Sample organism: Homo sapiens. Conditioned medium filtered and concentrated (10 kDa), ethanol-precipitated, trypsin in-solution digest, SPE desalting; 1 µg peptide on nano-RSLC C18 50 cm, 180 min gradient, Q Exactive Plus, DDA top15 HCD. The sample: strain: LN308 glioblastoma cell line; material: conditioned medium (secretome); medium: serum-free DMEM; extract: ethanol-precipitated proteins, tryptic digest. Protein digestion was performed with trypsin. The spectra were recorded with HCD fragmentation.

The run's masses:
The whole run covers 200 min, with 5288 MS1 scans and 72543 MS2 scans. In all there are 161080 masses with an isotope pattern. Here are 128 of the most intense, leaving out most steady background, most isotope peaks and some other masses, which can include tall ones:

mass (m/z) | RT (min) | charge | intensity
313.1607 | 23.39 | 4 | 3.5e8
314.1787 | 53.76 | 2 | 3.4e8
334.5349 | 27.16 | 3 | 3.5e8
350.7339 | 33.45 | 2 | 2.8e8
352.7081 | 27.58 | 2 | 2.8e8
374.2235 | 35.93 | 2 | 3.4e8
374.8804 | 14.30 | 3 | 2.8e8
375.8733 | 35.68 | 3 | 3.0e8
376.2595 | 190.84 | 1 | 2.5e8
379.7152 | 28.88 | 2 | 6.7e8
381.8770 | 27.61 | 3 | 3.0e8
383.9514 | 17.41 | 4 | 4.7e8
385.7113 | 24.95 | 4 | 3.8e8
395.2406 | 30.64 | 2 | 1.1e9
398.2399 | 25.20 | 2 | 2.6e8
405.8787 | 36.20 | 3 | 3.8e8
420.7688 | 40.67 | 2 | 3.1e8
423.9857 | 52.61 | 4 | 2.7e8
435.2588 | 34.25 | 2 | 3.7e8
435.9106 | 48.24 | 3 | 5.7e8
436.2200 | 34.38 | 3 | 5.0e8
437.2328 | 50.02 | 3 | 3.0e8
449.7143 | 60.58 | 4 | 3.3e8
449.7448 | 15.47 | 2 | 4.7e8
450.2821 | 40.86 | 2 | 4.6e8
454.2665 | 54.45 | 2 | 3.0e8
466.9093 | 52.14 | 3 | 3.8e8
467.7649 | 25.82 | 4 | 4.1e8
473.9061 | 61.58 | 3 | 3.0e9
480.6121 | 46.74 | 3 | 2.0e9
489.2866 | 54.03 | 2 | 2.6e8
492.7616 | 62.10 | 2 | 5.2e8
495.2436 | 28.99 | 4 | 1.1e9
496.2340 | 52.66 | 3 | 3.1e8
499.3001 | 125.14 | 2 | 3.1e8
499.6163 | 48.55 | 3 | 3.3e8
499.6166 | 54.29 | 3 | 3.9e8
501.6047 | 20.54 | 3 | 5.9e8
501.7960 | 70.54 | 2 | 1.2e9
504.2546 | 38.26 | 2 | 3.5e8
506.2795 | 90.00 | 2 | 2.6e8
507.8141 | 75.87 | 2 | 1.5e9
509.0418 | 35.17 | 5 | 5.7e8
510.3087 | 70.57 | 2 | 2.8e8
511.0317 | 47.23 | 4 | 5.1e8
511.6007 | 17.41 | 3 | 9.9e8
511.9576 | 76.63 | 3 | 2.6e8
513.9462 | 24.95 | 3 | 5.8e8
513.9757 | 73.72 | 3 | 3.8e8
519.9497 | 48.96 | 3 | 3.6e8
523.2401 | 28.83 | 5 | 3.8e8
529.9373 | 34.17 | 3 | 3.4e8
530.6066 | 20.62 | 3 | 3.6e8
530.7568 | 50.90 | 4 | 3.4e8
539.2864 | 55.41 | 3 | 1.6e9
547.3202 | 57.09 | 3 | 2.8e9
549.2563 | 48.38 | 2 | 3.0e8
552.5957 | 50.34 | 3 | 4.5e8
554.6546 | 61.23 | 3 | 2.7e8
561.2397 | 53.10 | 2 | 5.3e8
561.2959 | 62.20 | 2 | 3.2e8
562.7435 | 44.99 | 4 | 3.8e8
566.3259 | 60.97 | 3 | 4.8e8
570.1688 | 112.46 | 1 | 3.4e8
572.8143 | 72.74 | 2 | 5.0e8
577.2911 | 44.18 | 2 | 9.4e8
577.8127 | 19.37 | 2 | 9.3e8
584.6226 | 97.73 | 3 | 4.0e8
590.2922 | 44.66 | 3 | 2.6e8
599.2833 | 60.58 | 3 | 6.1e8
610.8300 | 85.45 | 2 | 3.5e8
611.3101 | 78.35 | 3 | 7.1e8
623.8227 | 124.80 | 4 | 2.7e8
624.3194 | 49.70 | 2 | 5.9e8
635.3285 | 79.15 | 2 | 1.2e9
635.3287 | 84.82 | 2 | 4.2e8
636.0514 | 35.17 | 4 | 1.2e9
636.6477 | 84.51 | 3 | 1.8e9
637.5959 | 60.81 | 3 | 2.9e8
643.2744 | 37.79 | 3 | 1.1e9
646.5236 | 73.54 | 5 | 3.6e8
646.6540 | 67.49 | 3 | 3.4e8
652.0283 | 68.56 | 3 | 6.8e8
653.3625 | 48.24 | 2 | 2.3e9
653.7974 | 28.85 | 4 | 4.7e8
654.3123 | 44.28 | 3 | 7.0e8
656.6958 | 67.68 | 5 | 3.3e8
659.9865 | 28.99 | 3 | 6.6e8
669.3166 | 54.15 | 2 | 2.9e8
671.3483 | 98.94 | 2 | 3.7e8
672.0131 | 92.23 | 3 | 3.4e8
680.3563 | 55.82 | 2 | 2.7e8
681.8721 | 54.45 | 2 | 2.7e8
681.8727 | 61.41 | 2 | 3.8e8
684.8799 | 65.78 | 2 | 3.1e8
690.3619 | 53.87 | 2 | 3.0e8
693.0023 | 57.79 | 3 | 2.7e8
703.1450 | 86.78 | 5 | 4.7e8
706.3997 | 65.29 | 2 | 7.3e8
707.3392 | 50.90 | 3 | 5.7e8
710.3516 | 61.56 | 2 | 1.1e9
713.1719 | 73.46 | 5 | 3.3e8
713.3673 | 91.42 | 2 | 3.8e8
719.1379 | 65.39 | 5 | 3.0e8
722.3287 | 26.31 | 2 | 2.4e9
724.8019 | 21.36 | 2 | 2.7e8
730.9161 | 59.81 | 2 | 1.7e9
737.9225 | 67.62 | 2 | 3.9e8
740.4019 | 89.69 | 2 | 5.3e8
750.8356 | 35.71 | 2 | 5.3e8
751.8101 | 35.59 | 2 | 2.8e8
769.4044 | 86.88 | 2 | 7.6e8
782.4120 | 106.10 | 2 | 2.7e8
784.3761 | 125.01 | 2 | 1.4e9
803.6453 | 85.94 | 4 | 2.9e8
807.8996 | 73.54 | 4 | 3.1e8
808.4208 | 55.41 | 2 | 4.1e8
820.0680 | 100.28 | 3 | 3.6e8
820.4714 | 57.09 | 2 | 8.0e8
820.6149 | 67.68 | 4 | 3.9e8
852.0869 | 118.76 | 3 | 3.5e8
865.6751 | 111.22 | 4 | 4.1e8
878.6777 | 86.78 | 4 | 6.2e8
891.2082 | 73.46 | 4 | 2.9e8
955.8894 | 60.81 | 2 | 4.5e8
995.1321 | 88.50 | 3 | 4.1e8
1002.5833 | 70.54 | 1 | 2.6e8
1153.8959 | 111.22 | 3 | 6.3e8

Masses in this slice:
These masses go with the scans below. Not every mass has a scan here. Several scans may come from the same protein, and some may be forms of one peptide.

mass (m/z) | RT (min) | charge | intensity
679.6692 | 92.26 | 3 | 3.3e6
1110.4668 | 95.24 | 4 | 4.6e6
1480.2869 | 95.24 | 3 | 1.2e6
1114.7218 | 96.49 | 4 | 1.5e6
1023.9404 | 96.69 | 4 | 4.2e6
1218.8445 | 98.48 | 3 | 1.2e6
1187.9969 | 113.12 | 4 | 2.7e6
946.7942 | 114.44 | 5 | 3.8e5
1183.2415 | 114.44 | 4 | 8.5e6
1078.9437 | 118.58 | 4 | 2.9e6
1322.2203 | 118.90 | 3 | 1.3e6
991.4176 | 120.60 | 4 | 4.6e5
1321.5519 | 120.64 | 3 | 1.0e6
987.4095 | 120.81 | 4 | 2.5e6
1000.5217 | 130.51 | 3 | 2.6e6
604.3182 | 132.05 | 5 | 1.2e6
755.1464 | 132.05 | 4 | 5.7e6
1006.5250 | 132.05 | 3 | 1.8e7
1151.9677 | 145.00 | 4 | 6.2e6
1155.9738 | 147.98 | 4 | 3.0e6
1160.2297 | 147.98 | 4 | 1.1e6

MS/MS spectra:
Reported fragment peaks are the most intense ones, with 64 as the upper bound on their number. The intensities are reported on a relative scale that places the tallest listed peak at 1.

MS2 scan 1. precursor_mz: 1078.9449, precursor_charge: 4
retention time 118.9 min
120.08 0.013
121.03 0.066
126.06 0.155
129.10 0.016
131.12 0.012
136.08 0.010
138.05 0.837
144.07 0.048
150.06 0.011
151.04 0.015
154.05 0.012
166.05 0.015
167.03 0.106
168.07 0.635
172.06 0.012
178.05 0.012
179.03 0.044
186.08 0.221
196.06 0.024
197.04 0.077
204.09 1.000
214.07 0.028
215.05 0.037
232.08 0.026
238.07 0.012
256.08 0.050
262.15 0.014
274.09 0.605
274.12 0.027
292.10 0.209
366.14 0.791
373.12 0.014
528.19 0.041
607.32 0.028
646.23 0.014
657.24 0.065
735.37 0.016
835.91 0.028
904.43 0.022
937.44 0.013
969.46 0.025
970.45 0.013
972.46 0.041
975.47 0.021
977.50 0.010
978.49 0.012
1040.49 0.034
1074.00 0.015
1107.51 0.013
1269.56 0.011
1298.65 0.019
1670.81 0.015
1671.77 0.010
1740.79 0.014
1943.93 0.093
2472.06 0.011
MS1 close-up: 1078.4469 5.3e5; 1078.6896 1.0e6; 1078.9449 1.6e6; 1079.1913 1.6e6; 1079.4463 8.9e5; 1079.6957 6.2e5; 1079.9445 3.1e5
Annotated peaks: 138.05 oxonium HexNAc fragment, 144.07 oxonium HexNAc fragment, 168.07 oxonium HexNAc-2H2O, 186.08 oxonium HexNAc-H2O, 204.09 oxonium HexNAc, 262.15 y2, 274.09 oxonium NeuAc-H2O, 274.12 b2, 292.10 oxonium NeuAc, 366.14 oxonium HexHexNAc, 373.12 int C[+57.0215]PD, 528.19 oxonium Hex2HexNAc, 646.23 b5, 657.24 oxonium HexHexNAcNeuAc, 969.46 b8, 972.46 Y1^2, 1040.49 b9, 1074.00 Y2^2, 1943.93 Y1
Proposed sequence: LC[+57.0215]PDC[+57.0215]PLLAPLN[+2569.9046]DSR as its M+2 isotope
Est. probability: 0.90
Other possibilities: nothing close
Source protein: Alpha-2-HS-glycoprotein (AHSG, P12763, Bos taurus), a common contaminant

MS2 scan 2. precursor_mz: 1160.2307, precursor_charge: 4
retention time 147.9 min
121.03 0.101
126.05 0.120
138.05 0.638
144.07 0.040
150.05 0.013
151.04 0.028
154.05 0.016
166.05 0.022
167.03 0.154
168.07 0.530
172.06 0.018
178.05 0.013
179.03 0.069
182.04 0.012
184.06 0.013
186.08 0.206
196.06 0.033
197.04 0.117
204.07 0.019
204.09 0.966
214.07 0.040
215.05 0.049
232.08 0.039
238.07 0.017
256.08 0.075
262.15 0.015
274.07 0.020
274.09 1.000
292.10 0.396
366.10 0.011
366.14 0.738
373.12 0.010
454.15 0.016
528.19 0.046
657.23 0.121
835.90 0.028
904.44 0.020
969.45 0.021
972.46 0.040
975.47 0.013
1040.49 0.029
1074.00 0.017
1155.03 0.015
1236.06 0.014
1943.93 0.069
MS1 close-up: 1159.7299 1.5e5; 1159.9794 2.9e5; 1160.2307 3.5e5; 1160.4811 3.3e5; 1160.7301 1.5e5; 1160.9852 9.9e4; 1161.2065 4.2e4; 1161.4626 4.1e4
Annotated peaks: 138.05 oxonium HexNAc fragment, 144.07 oxonium HexNAc fragment, 168.07 oxonium HexNAc-2H2O, 186.08 oxonium HexNAc-H2O, 204.09 oxonium HexNAc, 262.15 y2, 274.09 oxonium NeuAc-H2O, 292.10 oxonium NeuAc, 366.14 oxonium HexHexNAc, 373.12 int C[+57.0215]PD, 528.19 oxonium Hex2HexNAc, 657.23 oxonium HexHexNAcNeuAc, 969.45 b8, 972.46 Y1^2, 1040.49 b9, 1074.00 Y2^2, 1155.03 Y3^2, 1236.06 Y4^2, 1943.93 Y1
Proposed sequence: LC[+57.0215]PDC[+57.0215]PLLAPLNDSR, glycosylated (about 2895 Da of glycan, composition uncertain), taking the precursor as the M+2 isotope peak
Est. probability: 0.90
Other possibilities: nothing close
Source protein: Alpha-2-HS-glycoprotein (AHSG, P12763, Bos taurus), a common contaminant

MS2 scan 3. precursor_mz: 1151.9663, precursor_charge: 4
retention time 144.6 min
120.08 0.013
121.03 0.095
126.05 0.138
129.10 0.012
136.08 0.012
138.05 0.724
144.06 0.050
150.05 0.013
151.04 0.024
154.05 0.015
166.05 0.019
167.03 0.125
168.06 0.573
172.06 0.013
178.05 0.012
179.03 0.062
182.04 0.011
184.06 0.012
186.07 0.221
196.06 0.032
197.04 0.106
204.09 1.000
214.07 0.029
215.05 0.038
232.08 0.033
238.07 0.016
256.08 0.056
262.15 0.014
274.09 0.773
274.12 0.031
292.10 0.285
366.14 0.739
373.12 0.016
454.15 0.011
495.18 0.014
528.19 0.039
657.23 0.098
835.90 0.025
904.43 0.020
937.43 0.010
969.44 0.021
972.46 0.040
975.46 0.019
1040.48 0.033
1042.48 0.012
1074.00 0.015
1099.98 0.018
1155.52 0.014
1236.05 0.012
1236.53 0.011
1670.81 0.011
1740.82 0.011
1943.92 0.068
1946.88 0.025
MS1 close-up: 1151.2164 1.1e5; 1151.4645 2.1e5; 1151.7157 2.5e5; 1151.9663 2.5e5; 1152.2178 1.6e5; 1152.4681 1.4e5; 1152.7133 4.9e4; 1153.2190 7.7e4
Annotated peaks: 138.05 oxonium HexNAc fragment, 144.06 oxonium HexNAc fragment, 168.06 oxonium HexNAc-2H2O, 186.07 oxonium HexNAc-H2O, 204.09 oxonium HexNAc, 262.15 y2, 274.12 b2, 366.14 oxonium HexHexNAc, 373.12 int C[+57.0215]PD, 528.19 oxonium Hex2HexNAc, 969.44 b8, 972.46 Y1^2, 1040.48 b9, 1074.00 Y2^2, 1236.05 Y4^2, 1740.82 Y0, 1943.92 Y1
Proposed sequence: LC[+57.0215]PDC[+57.0215]PLLAPLNDSR with an N-glycan of about 2864 Da, composition not settled
Est. probability: 0.90
Other possibilities: nothing close
Source protein: Alpha-2-HS-glycoprotein (AHSG, P12763, Bos taurus), a common contaminant

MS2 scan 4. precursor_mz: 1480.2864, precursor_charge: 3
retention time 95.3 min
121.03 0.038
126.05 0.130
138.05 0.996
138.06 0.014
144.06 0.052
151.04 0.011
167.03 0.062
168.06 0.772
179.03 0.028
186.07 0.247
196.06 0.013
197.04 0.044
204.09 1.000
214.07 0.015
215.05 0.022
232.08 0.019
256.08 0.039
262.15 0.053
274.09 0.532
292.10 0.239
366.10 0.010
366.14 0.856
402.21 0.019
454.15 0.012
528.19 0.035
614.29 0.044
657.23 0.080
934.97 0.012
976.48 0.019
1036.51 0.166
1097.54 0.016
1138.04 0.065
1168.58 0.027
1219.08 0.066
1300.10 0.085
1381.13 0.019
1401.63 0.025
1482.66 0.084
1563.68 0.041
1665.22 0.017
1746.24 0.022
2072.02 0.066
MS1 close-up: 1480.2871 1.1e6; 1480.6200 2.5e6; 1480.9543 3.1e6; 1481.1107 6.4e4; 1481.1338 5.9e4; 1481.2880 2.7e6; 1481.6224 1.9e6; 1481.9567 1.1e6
Annotated peaks: 138.05 oxonium HexNAc fragment, 144.06 oxonium HexNAc fragment, 168.06 oxonium HexNAc-2H2O, 186.07 oxonium HexNAc-H2O, 204.09 oxonium HexNAc, 262.15 y2, 274.09 oxonium NeuAc-H2O, 292.10 oxonium NeuAc, 366.14 oxonium HexHexNAc, 402.21 b3, 528.19 oxonium Hex2HexNAc, 614.29 b5, 657.23 oxonium HexHexNAcNeuAc, 934.97 Y0^2, 1036.51 Y1^2, 1097.54 b9, 1138.04 Y2^2, 1168.58 b10, 1219.08 Y3^2, 1300.10 Y4^2, 1381.13 Y5^2, 2072.02 Y1
Proposed sequence: KLC[+57.0215]PDC[+57.0215]PLLAPLN[+2569.9046]DSR
Est. probability: 0.90
Other possibilities: nothing close
Source protein: Alpha-2-HS-glycoprotein (AHSG, P12763, Bos taurus), a common contaminant

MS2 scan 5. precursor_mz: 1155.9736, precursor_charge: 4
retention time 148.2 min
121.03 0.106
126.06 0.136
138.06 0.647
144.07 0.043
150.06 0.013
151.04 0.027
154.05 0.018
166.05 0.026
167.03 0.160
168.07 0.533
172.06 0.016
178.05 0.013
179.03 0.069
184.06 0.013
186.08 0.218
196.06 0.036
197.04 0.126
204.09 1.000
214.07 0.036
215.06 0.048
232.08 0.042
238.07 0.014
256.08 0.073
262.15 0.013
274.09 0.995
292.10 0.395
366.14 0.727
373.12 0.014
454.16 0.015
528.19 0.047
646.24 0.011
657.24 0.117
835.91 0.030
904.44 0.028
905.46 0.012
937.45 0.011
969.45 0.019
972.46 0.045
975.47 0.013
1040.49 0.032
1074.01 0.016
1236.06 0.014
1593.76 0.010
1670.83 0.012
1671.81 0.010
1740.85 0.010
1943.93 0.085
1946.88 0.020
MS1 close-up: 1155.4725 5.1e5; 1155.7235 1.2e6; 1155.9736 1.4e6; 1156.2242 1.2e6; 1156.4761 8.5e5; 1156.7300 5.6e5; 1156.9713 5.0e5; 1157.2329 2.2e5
Annotated peaks: 138.06 oxonium HexNAc fragment, 144.07 oxonium HexNAc fragment, 168.07 oxonium HexNAc-2H2O, 186.08 oxonium HexNAc-H2O, 204.09 oxonium HexNAc, 262.15 y2, 366.14 oxonium HexHexNAc, 373.12 int C[+57.0215]PD, 528.19 oxonium Hex2HexNAc, 646.24 b5, 969.45 b8, 972.46 Y1^2, 1040.49 b9, 1074.01 Y2^2, 1236.06 Y4^2, 1740.85 Y0, 1943.93 Y1
Proposed sequence: LC[+57.0215]PDC[+57.0215]PLLAPLNDSR, glycosylated (about 2880 Da of glycan, composition uncertain)
Est. probability: 0.90
Other possibilities: nothing close
Source protein: Alpha-2-HS-glycoprotein (AHSG, P12763, Bos taurus), a common contaminant

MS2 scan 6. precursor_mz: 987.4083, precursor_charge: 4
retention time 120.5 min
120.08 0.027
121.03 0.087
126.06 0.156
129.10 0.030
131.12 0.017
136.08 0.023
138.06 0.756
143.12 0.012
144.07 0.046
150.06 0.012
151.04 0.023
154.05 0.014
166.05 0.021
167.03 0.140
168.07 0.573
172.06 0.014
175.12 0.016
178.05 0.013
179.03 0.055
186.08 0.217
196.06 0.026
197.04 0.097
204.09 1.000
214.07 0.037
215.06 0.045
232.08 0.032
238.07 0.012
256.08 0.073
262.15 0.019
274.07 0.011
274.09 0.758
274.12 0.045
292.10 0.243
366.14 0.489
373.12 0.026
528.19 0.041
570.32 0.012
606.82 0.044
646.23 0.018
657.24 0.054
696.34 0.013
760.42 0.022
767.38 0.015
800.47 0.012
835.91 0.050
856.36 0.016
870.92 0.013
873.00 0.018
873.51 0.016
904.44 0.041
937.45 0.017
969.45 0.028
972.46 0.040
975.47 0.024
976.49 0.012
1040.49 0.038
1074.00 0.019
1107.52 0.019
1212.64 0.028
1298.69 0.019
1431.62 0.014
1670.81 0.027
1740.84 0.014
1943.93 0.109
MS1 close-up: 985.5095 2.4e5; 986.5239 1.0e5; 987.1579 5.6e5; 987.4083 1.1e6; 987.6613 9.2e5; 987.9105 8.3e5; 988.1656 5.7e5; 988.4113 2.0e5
Annotated peaks: 138.06 oxonium HexNAc fragment, 144.07 oxonium HexNAc fragment, 168.07 oxonium HexNAc-2H2O, 175.12 y1, 186.08 oxonium HexNAc-H2O, 204.09 oxonium HexNAc, 262.15 y2, 274.09 oxonium NeuAc-H2O, 274.12 b2, 292.10 oxonium NeuAc, 366.14 oxonium HexHexNAc, 373.12 int C[+57.0215]PD, 528.19 oxonium Hex2HexNAc, 646.23 b5, 657.24 oxonium HexHexNAcNeuAc, 696.34 int PDC[+57.0215]PLL, 856.36 b7, 870.92 Y0^2, 969.45 b8, 972.46 Y1^2, 1040.49 b9, 1074.00 Y2^2, 1740.84 Y0, 1943.93 Y1
Proposed sequence: LC[+57.0215]PDC[+57.0215]PLLAPLN[+2204.7724]DSR as its M+1 isotope
Est. probability: 0.90
Other possibilities: nothing close
Source protein: Alpha-2-HS-glycoprotein (AHSG, P12763, Bos taurus), a common contaminant

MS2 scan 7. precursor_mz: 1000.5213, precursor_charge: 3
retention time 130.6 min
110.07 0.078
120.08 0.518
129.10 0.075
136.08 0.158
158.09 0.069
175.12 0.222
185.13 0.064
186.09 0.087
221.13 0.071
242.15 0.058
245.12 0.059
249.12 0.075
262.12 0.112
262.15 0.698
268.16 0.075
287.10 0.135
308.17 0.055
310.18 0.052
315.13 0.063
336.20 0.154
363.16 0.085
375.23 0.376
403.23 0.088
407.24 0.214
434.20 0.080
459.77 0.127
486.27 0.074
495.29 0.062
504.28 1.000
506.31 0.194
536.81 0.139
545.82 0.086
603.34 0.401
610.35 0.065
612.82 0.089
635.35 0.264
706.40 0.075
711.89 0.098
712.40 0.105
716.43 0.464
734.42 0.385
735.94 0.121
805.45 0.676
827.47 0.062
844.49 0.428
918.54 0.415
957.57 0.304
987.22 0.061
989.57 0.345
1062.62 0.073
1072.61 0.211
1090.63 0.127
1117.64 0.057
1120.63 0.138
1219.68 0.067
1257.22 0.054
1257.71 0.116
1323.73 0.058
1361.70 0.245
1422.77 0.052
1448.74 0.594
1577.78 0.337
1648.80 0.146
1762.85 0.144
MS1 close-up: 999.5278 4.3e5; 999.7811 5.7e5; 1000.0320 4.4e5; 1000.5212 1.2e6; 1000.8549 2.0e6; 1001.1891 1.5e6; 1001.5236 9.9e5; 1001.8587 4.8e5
Annotated peaks: 110.07 immonium H, 120.08 immonium F, 136.08 immonium Y, 158.09 y1-17, 175.12 y1, 185.13 int AL, 186.09 int NA, 221.13 int TF-28, 242.15 int LQ, 245.12 y2-17, 249.12 int TF, 262.12 int FN, 262.15 y2, 308.17 int VHA, 315.13 int NAE, 336.20 b3, 363.16 int TFN, 375.23 y3, 403.23 b8^2, 407.24 b4, 434.20 int ATFN, 459.77 b9^2, 486.27 y4-18, 495.29 b10^2, 504.28 y4, 506.31 b5, 536.81 b11-18^2, 545.82 b11^2, 603.34 y5, 610.35 b12-18^2, 635.35 b6, 711.89 b14^2, 712.40 b14^2+i, 716.43 y6, 734.42 b7, 805.45 b8, 844.49 y7, 918.54 b9, 957.57 y8, 989.57 b10, 1072.61 b11-18, 1090.63 b11, 1120.63 y9, 1219.68 b12-18, 1361.70 y12, 1422.77 b14, 1448.74 y13, 1577.78 y14, 1648.80 y15, 1762.85 y16
Proposed sequence: VVHAVEVALATFNAESN[-17.0265]GSYLQLVEISR
Est. probability: 0.70
Other possibilities: nothing close
Source protein: Alpha-2-HS-glycoprotein (AHSG, P12763, Bos taurus), a common contaminant, if the peptide is right

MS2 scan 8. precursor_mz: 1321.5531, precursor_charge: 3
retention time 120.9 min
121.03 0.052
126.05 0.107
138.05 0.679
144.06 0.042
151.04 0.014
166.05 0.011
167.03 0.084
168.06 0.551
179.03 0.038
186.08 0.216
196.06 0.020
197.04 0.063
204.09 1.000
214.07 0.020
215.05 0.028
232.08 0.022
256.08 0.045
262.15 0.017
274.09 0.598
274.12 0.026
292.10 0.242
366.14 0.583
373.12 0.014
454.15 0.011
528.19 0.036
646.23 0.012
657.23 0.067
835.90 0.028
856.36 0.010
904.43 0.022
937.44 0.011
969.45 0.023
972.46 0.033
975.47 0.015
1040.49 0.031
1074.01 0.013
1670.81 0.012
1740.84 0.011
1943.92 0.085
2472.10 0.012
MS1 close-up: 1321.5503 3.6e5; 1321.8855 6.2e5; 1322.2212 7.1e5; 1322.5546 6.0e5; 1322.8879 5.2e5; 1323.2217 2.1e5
Annotated peaks: 138.05 oxonium HexNAc fragment, 144.06 oxonium HexNAc fragment, 168.06 oxonium HexNAc-2H2O, 186.08 oxonium HexNAc-H2O, 204.09 oxonium HexNAc, 262.15 y2, 274.09 oxonium NeuAc-H2O, 274.12 b2, 292.10 oxonium NeuAc, 366.14 oxonium HexHexNAc, 373.12 int C[+57.0215]PD, 528.19 oxonium Hex2HexNAc, 646.23 b5, 657.23 oxonium HexHexNAcNeuAc, 856.36 b7, 969.45 b8, 972.46 Y1^2, 1040.49 b9, 1074.01 Y2^2, 1740.84 Y0, 1943.92 Y1
Proposed sequence: LC[+57.0215]PDC[+57.0215]PLLAPLNDSR with an N-glycan of about 2222 Da, composition not settled
Est. probability: 0.90
Other possibilities: nothing close
Source protein: Alpha-2-HS-glycoprotein (AHSG, P12763, Bos taurus), a common contaminant

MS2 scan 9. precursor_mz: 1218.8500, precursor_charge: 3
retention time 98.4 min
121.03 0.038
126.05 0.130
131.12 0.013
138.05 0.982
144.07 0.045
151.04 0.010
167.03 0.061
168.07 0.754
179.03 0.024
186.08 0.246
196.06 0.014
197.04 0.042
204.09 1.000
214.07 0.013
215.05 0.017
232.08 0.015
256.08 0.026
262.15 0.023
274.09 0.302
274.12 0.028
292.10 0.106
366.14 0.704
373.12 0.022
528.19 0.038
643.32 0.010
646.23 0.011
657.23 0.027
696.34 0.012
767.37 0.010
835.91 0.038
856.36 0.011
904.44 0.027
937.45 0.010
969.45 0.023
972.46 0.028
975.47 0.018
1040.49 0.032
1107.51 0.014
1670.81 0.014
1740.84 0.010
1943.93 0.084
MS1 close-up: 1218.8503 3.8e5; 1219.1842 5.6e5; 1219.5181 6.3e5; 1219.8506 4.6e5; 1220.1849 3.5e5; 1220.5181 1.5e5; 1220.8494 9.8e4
Annotated peaks: 138.05 oxonium HexNAc fragment, 144.07 oxonium HexNAc fragment, 168.07 oxonium HexNAc-2H2O, 186.08 oxonium HexNAc-H2O, 204.09 oxonium HexNAc, 262.15 y2, 274.09 oxonium NeuAc-H2O, 274.12 b2, 292.10 oxonium NeuAc, 366.14 oxonium HexHexNAc, 373.12 int C[+57.0215]PD, 528.19 oxonium Hex2HexNAc, 646.23 b5, 657.23 oxonium HexHexNAcNeuAc, 696.34 int PDC[+57.0215]PLL, 856.36 b7, 969.45 b8, 972.46 Y1^2, 1040.49 b9, 1740.84 Y0, 1943.93 Y1
Proposed sequence: LC[+57.0215]PDC[+57.0215]PLLAPLN[+1913.6770]DSR
Est. probability: 0.90
Other possibilities: nothing close
Source protein: Alpha-2-HS-glycoprotein (AHSG, P12763, Bos taurus), a common contaminant

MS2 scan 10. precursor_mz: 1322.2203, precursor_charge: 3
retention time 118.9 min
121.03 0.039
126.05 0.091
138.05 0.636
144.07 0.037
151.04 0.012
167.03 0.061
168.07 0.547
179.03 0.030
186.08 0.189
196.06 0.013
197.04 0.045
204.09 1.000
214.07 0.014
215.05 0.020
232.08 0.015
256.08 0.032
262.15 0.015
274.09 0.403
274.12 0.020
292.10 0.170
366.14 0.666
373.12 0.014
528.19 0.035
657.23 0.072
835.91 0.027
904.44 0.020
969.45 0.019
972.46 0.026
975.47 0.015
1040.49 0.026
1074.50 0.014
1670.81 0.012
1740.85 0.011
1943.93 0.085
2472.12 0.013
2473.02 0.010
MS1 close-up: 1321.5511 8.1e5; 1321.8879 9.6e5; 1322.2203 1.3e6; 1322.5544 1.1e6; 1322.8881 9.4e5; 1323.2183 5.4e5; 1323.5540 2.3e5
Annotated peaks: 138.05 oxonium HexNAc fragment, 144.07 oxonium HexNAc fragment, 168.07 oxonium HexNAc-2H2O, 186.08 oxonium HexNAc-H2O, 204.09 oxonium HexNAc, 262.15 y2, 274.12 b2, 366.14 oxonium HexHexNAc, 373.12 int C[+57.0215]PD, 528.19 oxonium Hex2HexNAc, 969.45 b8, 972.46 Y1^2, 1040.49 b9, 1740.85 Y0, 1943.93 Y1
Proposed sequence: LC[+57.0215]PDC[+57.0215]PLLAPLNDSR plus an N-glycan near 2223 Da; its composition is open, taking the precursor as the M+1 isotope peak
Est. probability: 0.90
Other possibilities: nothing close
Source protein: Alpha-2-HS-glycoprotein (AHSG, P12763, Bos taurus), a common contaminant

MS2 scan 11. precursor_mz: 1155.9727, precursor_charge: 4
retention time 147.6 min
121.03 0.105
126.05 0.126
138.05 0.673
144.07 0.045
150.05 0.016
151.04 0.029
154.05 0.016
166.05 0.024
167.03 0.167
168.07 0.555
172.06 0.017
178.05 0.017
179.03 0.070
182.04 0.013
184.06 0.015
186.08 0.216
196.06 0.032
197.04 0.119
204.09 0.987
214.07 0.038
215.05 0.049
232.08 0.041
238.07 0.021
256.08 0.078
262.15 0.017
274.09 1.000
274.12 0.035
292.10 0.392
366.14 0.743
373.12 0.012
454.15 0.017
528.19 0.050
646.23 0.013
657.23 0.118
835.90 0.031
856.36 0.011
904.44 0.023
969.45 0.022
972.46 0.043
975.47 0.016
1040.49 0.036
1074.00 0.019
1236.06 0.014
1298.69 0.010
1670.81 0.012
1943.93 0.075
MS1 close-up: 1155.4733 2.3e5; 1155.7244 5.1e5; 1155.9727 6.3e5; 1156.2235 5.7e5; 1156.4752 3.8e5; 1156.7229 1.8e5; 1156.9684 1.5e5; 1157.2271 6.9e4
Annotated peaks: 138.05 oxonium HexNAc fragment, 144.07 oxonium HexNAc fragment, 168.07 oxonium HexNAc-2H2O, 186.08 oxonium HexNAc-H2O, 204.09 oxonium HexNAc, 262.15 y2, 366.14 oxonium HexHexNAc, 373.12 int C[+57.0215]PD, 528.19 oxonium Hex2HexNAc, 646.23 b5, 856.36 b7, 969.45 b8, 972.46 Y1^2, 1040.49 b9, 1074.00 Y2^2, 1236.06 Y4^2, 1943.93 Y1
Proposed sequence: LC[+57.0215]PDC[+57.0215]PLLAPLNDSR plus an N-glycan near 2880 Da; its composition is open
Est. probability: 0.90
Other possibilities: nothing close
Source protein: Alpha-2-HS-glycoprotein (AHSG, P12763, Bos taurus), a common contaminant

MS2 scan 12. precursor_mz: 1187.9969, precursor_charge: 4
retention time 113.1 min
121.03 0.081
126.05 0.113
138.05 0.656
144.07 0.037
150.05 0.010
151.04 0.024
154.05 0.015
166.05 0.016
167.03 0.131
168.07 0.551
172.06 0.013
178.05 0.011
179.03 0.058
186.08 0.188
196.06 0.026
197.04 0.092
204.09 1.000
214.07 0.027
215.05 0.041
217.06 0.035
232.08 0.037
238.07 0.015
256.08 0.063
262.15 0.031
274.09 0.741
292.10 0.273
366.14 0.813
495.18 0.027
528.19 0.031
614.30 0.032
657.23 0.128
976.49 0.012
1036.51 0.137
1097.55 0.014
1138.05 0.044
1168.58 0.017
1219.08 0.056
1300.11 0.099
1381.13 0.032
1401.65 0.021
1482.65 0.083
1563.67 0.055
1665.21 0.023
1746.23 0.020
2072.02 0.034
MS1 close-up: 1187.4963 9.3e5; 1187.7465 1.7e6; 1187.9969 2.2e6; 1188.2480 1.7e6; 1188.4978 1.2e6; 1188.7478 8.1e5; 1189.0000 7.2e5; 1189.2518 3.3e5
Annotated peaks: 138.05 oxonium HexNAc fragment, 144.07 oxonium HexNAc fragment, 168.07 oxonium HexNAc-2H2O, 186.08 oxonium HexNAc-H2O, 204.09 oxonium HexNAc, 262.15 y2, 366.14 oxonium HexHexNAc, 528.19 oxonium Hex2HexNAc, 614.30 b5, 1036.51 Y1^2, 1097.55 b9, 1138.05 Y2^2, 1168.58 b10, 1219.08 Y3^2, 1300.11 Y4^2, 1381.13 Y5^2, 2072.02 Y1
Proposed sequence: KLC[+57.0215]PDC[+57.0215]PLLAPLNDSR carrying about 2880 Da of N-glycan of unsettled composition
Est. probability: 0.90
Other possibilities: nothing close
Source protein: Alpha-2-HS-glycoprotein (AHSG, P12763, Bos taurus), a common contaminant

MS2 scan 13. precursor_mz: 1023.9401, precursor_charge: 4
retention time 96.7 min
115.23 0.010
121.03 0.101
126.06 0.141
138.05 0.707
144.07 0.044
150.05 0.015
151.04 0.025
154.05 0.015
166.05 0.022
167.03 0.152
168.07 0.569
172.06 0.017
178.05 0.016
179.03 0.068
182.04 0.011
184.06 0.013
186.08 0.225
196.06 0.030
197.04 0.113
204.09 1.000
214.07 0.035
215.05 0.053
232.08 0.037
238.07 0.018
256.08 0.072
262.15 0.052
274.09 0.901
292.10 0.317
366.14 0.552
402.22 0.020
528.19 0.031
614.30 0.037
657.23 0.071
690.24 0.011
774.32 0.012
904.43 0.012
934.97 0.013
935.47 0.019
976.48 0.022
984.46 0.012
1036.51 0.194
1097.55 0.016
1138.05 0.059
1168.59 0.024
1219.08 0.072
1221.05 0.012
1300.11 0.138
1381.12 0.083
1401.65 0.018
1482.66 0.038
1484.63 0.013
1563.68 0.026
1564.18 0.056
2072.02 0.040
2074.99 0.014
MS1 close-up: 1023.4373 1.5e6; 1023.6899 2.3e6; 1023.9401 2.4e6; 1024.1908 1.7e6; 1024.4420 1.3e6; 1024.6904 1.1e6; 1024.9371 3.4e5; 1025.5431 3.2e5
Annotated peaks: 138.05 oxonium HexNAc fragment, 144.07 oxonium HexNAc fragment, 168.07 oxonium HexNAc-2H2O, 186.08 oxonium HexNAc-H2O, 204.09 oxonium HexNAc, 262.15 y2, 366.14 oxonium HexHexNAc, 402.22 b3, 528.19 oxonium Hex2HexNAc, 614.30 b5, 774.32 b6, 934.97 Y0^2, 935.47 Y0^2+i, 984.46 b8, 1036.51 Y1^2, 1097.55 b9, 1138.05 Y2^2, 1168.59 b10, 1219.08 Y3^2, 1300.11 Y4^2, 1381.12 Y5^2, 2072.02 Y1
Proposed sequence: KLC[+57.0215]PDC[+57.0215]PLLAPLNDSR carrying about 2223 Da of N-glycan of unsettled composition, taking the precursor as the M+1 isotope peak
Est. probability: 0.90
Other possibilities: nothing close
Source protein: Alpha-2-HS-glycoprotein (AHSG, P12763, Bos taurus), a common contaminant

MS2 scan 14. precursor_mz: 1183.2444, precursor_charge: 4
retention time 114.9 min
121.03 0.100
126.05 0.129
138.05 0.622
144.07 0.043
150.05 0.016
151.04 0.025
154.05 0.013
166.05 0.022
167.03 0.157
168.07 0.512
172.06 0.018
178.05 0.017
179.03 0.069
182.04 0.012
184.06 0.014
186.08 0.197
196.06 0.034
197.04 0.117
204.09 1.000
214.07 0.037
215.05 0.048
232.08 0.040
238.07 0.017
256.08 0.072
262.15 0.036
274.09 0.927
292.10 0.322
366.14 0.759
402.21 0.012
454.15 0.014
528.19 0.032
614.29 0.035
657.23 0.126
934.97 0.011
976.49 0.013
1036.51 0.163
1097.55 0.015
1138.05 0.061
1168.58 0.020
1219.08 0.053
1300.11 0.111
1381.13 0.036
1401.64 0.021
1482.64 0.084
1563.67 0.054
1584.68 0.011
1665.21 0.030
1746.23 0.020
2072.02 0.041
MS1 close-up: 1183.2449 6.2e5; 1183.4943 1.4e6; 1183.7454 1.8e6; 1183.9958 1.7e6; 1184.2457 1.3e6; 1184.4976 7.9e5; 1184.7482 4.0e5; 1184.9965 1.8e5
Annotated peaks: 138.05 oxonium HexNAc fragment, 144.07 oxonium HexNAc fragment, 168.07 oxonium HexNAc-2H2O, 186.08 oxonium HexNAc-H2O, 204.09 oxonium HexNAc, 262.15 y2, 274.09 oxonium NeuAc-H2O, 292.10 oxonium NeuAc, 366.14 oxonium HexHexNAc, 402.21 b3, 528.19 oxonium Hex2HexNAc, 614.29 b5, 657.23 oxonium HexHexNAcNeuAc, 934.97 Y0^2, 1036.51 Y1^2, 1097.55 b9, 1138.05 Y2^2, 1168.58 b10, 1219.08 Y3^2, 1300.11 Y4^2, 1381.13 Y5^2, 2072.02 Y1
Proposed sequence: KLC[+57.0215]PDC[+57.0215]PLLAPLN[+2861.0001]DSR
Est. probability: 0.90
Other possibilities: nothing close
Source protein: Alpha-2-HS-glycoprotein (AHSG, P12763, Bos taurus), a common contaminant

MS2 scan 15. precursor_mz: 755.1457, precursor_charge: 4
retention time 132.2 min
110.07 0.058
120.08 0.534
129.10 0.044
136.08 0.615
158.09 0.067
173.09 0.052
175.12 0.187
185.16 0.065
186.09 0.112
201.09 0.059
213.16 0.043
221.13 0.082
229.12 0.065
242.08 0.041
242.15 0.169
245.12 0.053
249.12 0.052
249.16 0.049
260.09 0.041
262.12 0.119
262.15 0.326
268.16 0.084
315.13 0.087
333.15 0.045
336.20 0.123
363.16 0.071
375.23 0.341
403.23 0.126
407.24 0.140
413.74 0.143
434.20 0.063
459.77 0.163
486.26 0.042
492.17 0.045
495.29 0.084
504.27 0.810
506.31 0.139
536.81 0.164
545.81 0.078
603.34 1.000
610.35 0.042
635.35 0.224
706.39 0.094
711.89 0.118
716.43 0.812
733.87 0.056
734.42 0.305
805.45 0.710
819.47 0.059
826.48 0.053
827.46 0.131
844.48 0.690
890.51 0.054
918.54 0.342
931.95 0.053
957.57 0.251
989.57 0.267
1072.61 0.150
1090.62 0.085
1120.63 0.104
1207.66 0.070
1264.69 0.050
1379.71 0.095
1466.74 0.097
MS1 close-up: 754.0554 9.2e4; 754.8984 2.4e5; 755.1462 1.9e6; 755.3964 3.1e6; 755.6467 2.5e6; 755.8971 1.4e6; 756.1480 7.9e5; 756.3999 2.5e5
Annotated peaks: 110.07 immonium H, 120.08 immonium F, 136.08 immonium Y, 158.09 y1-17, 173.09 int AT, 175.12 y1, 185.16 int LV-28, 186.09 int NA, 201.09 int AE, 213.16 int LV, 221.13 int TF-28, 229.12 int VE, 242.08 int SN[+0.9840]G-18, 242.15 int LQ, 245.12 y2-17, 249.12 int TF, 260.09 int SN[+0.9840]G, 262.12 int FN, 262.15 y2, 315.13 int NAE, 333.15 int FNA, 336.20 b3, 363.16 int TFN, 375.23 y3, 403.23 b8^2, 407.24 b4, 413.74 y7-18^2, 434.20 int ATFN, 459.77 b9^2, 486.26 y4-18, 495.29 b10^2, 504.27 y4, 506.31 b5, 536.81 b11-18^2, 545.81 b11^2, 603.34 y5, 610.35 b12-18^2, 635.35 b6, 711.89 b14^2, 716.43 y6, 733.87 y13^2, 734.42 b7, 805.45 b8, 826.48 y7-18, 827.46 y7-17, 844.48 y7, 918.54 b9, 957.57 y8, 989.57 b10, 1072.61 b11-18, 1090.62 b11, 1120.63 y9, 1207.66 y10, 1264.69 y11, 1379.71 y12, 1466.74 y13
Proposed sequence: VVHAVEVALATFNAESN[+0.9840]GSYLQLVEISR
Est. probability: 0.98
Other possibilities: nothing close
Source protein: Alpha-2-HS-glycoprotein (AHSG, P12763, Bos taurus), a common contaminant

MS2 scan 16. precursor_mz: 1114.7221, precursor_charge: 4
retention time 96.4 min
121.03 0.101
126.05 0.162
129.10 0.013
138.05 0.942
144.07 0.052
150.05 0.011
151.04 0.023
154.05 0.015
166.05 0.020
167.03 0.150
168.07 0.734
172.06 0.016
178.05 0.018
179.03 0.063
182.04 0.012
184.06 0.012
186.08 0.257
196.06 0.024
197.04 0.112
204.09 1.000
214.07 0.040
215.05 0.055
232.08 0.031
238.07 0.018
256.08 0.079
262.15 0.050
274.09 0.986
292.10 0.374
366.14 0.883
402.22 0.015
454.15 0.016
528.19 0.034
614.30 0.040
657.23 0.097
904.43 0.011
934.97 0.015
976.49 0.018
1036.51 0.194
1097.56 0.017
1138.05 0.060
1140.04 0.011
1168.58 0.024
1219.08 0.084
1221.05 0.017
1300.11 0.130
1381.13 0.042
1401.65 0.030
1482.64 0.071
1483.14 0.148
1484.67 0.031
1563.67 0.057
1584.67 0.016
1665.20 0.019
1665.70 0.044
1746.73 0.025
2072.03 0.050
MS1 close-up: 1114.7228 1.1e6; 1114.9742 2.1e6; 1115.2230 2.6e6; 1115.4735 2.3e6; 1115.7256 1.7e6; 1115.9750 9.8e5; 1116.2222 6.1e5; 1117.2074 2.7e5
Annotated peaks: 138.05 oxonium HexNAc fragment, 144.07 oxonium HexNAc fragment, 168.07 oxonium HexNAc-2H2O, 186.08 oxonium HexNAc-H2O, 204.09 oxonium HexNAc, 262.15 y2, 274.09 oxonium NeuAc-H2O, 292.10 oxonium NeuAc, 366.14 oxonium HexHexNAc, 402.22 b3, 528.19 oxonium Hex2HexNAc, 614.30 b5, 657.23 oxonium HexHexNAcNeuAc, 934.97 Y0^2, 1036.51 Y1^2, 1097.56 b9, 1138.05 Y2^2, 1168.58 b10, 1219.08 Y3^2, 1300.11 Y4^2, 1381.13 Y5^2, 2072.03 Y1
Proposed sequence: KLC[+57.0215]PDC[+57.0215]PLLAPLNDSR, glycosylated (about 2587 Da of glycan, composition uncertain)
Est. probability: 0.90
Other possibilities: nothing close
Source protein: Alpha-2-HS-glycoprotein (AHSG, P12763, Bos taurus), a common contaminant

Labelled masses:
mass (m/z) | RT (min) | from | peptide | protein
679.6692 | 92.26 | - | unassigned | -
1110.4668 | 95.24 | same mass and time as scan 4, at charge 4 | KLC[+57.0215]PDC[+57.0215]PLLAPLN[+2569.9046]DSR | AHSG of Bos taurus, a contaminant
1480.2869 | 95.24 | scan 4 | KLC[+57.0215]PDC[+57.0215]PLLAPLN[+2569.9046]DSR | AHSG of Bos taurus, a contaminant
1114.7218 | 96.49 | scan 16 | KLC[+57.0215]PDC[+57.0215]PLLAPLNDSR plus an N-glycan near 2587 Da; its composition is open | AHSG of Bos taurus, a contaminant
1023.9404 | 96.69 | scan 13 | KLC[+57.0215]PDC[+57.0215]PLLAPLNDSR carrying about 2223 Da of N-glycan of unsettled composition, taking the precursor as the M+1 isotope peak | AHSG of Bos taurus, a contaminant
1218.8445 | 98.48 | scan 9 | LC[+57.0215]PDC[+57.0215]PLLAPLN[+1913.6770]DSR | AHSG of Bos taurus, a contaminant
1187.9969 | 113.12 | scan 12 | KLC[+57.0215]PDC[+57.0215]PLLAPLNDSR plus an N-glycan near 2880 Da; its composition is open | AHSG of Bos taurus, a contaminant
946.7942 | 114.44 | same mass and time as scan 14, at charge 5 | KLC[+57.0215]PDC[+57.0215]PLLAPLN[+2861.0001]DSR | AHSG of Bos taurus, a contaminant
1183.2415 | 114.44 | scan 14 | KLC[+57.0215]PDC[+57.0215]PLLAPLN[+2861.0001]DSR | AHSG of Bos taurus, a contaminant
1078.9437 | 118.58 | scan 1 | LC[+57.0215]PDC[+57.0215]PLLAPLN[+2569.9046]DSR as its M+2 isotope | AHSG of Bos taurus, a contaminant
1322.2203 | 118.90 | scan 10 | LC[+57.0215]PDC[+57.0215]PLLAPLNDSR with an N-glycan of about 2223 Da, composition not settled, taking the precursor as the M+1 isotope peak | AHSG of Bos taurus, a contaminant
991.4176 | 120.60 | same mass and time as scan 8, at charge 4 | LC[+57.0215]PDC[+57.0215]PLLAPLNDSR carrying about 2222 Da of N-glycan of unsettled composition | AHSG of Bos taurus, a contaminant
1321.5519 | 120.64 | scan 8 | LC[+57.0215]PDC[+57.0215]PLLAPLNDSR with an N-glycan of about 2222 Da, composition not settled | AHSG of Bos taurus, a contaminant
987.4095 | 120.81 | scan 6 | LC[+57.0215]PDC[+57.0215]PLLAPLN[+2204.7724]DSR as its M+1 isotope | AHSG of Bos taurus, a contaminant
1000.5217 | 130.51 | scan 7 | VVHAVEVALATFNAESN[-17.0265]GSYLQLVEISR (uncertain) | AHSG of Bos taurus, a contaminant, if the peptide is right
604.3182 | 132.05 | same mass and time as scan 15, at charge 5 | VVHAVEVALATFNAESN[+0.9840]GSYLQLVEISR | AHSG of Bos taurus, a contaminant
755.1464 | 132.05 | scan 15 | VVHAVEVALATFNAESN[+0.9840]GSYLQLVEISR | AHSG of Bos taurus, a contaminant
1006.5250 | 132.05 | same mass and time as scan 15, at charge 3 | VVHAVEVALATFNAESN[+0.9840]GSYLQLVEISR | AHSG of Bos taurus, a contaminant
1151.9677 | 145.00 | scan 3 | LC[+57.0215]PDC[+57.0215]PLLAPLNDSR with an N-glycan of about 2864 Da, composition not settled | AHSG of Bos taurus, a contaminant
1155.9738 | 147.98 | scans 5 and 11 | LC[+57.0215]PDC[+57.0215]PLLAPLNDSR with an N-glycan of about 2880 Da, composition not settled | AHSG of Bos taurus, a contaminant
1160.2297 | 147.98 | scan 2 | LC[+57.0215]PDC[+57.0215]PLLAPLNDSR with an N-glycan of about 2895 Da, composition not settled, taking the precursor as the M+2 isotope peak | AHSG of Bos taurus, a contaminant

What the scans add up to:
- Scans 1, 2, 3, 4, 5, 6, 8, 9, 10, 11, 12, 13, 14, 15 and 16: 3 peptides of Alpha-2-HS-glycoprotein (AHSG, P12763, Bos taurus), a common contaminant. These scans cover residues 144-187 of its 359 residues. Scan 7 may belong here too.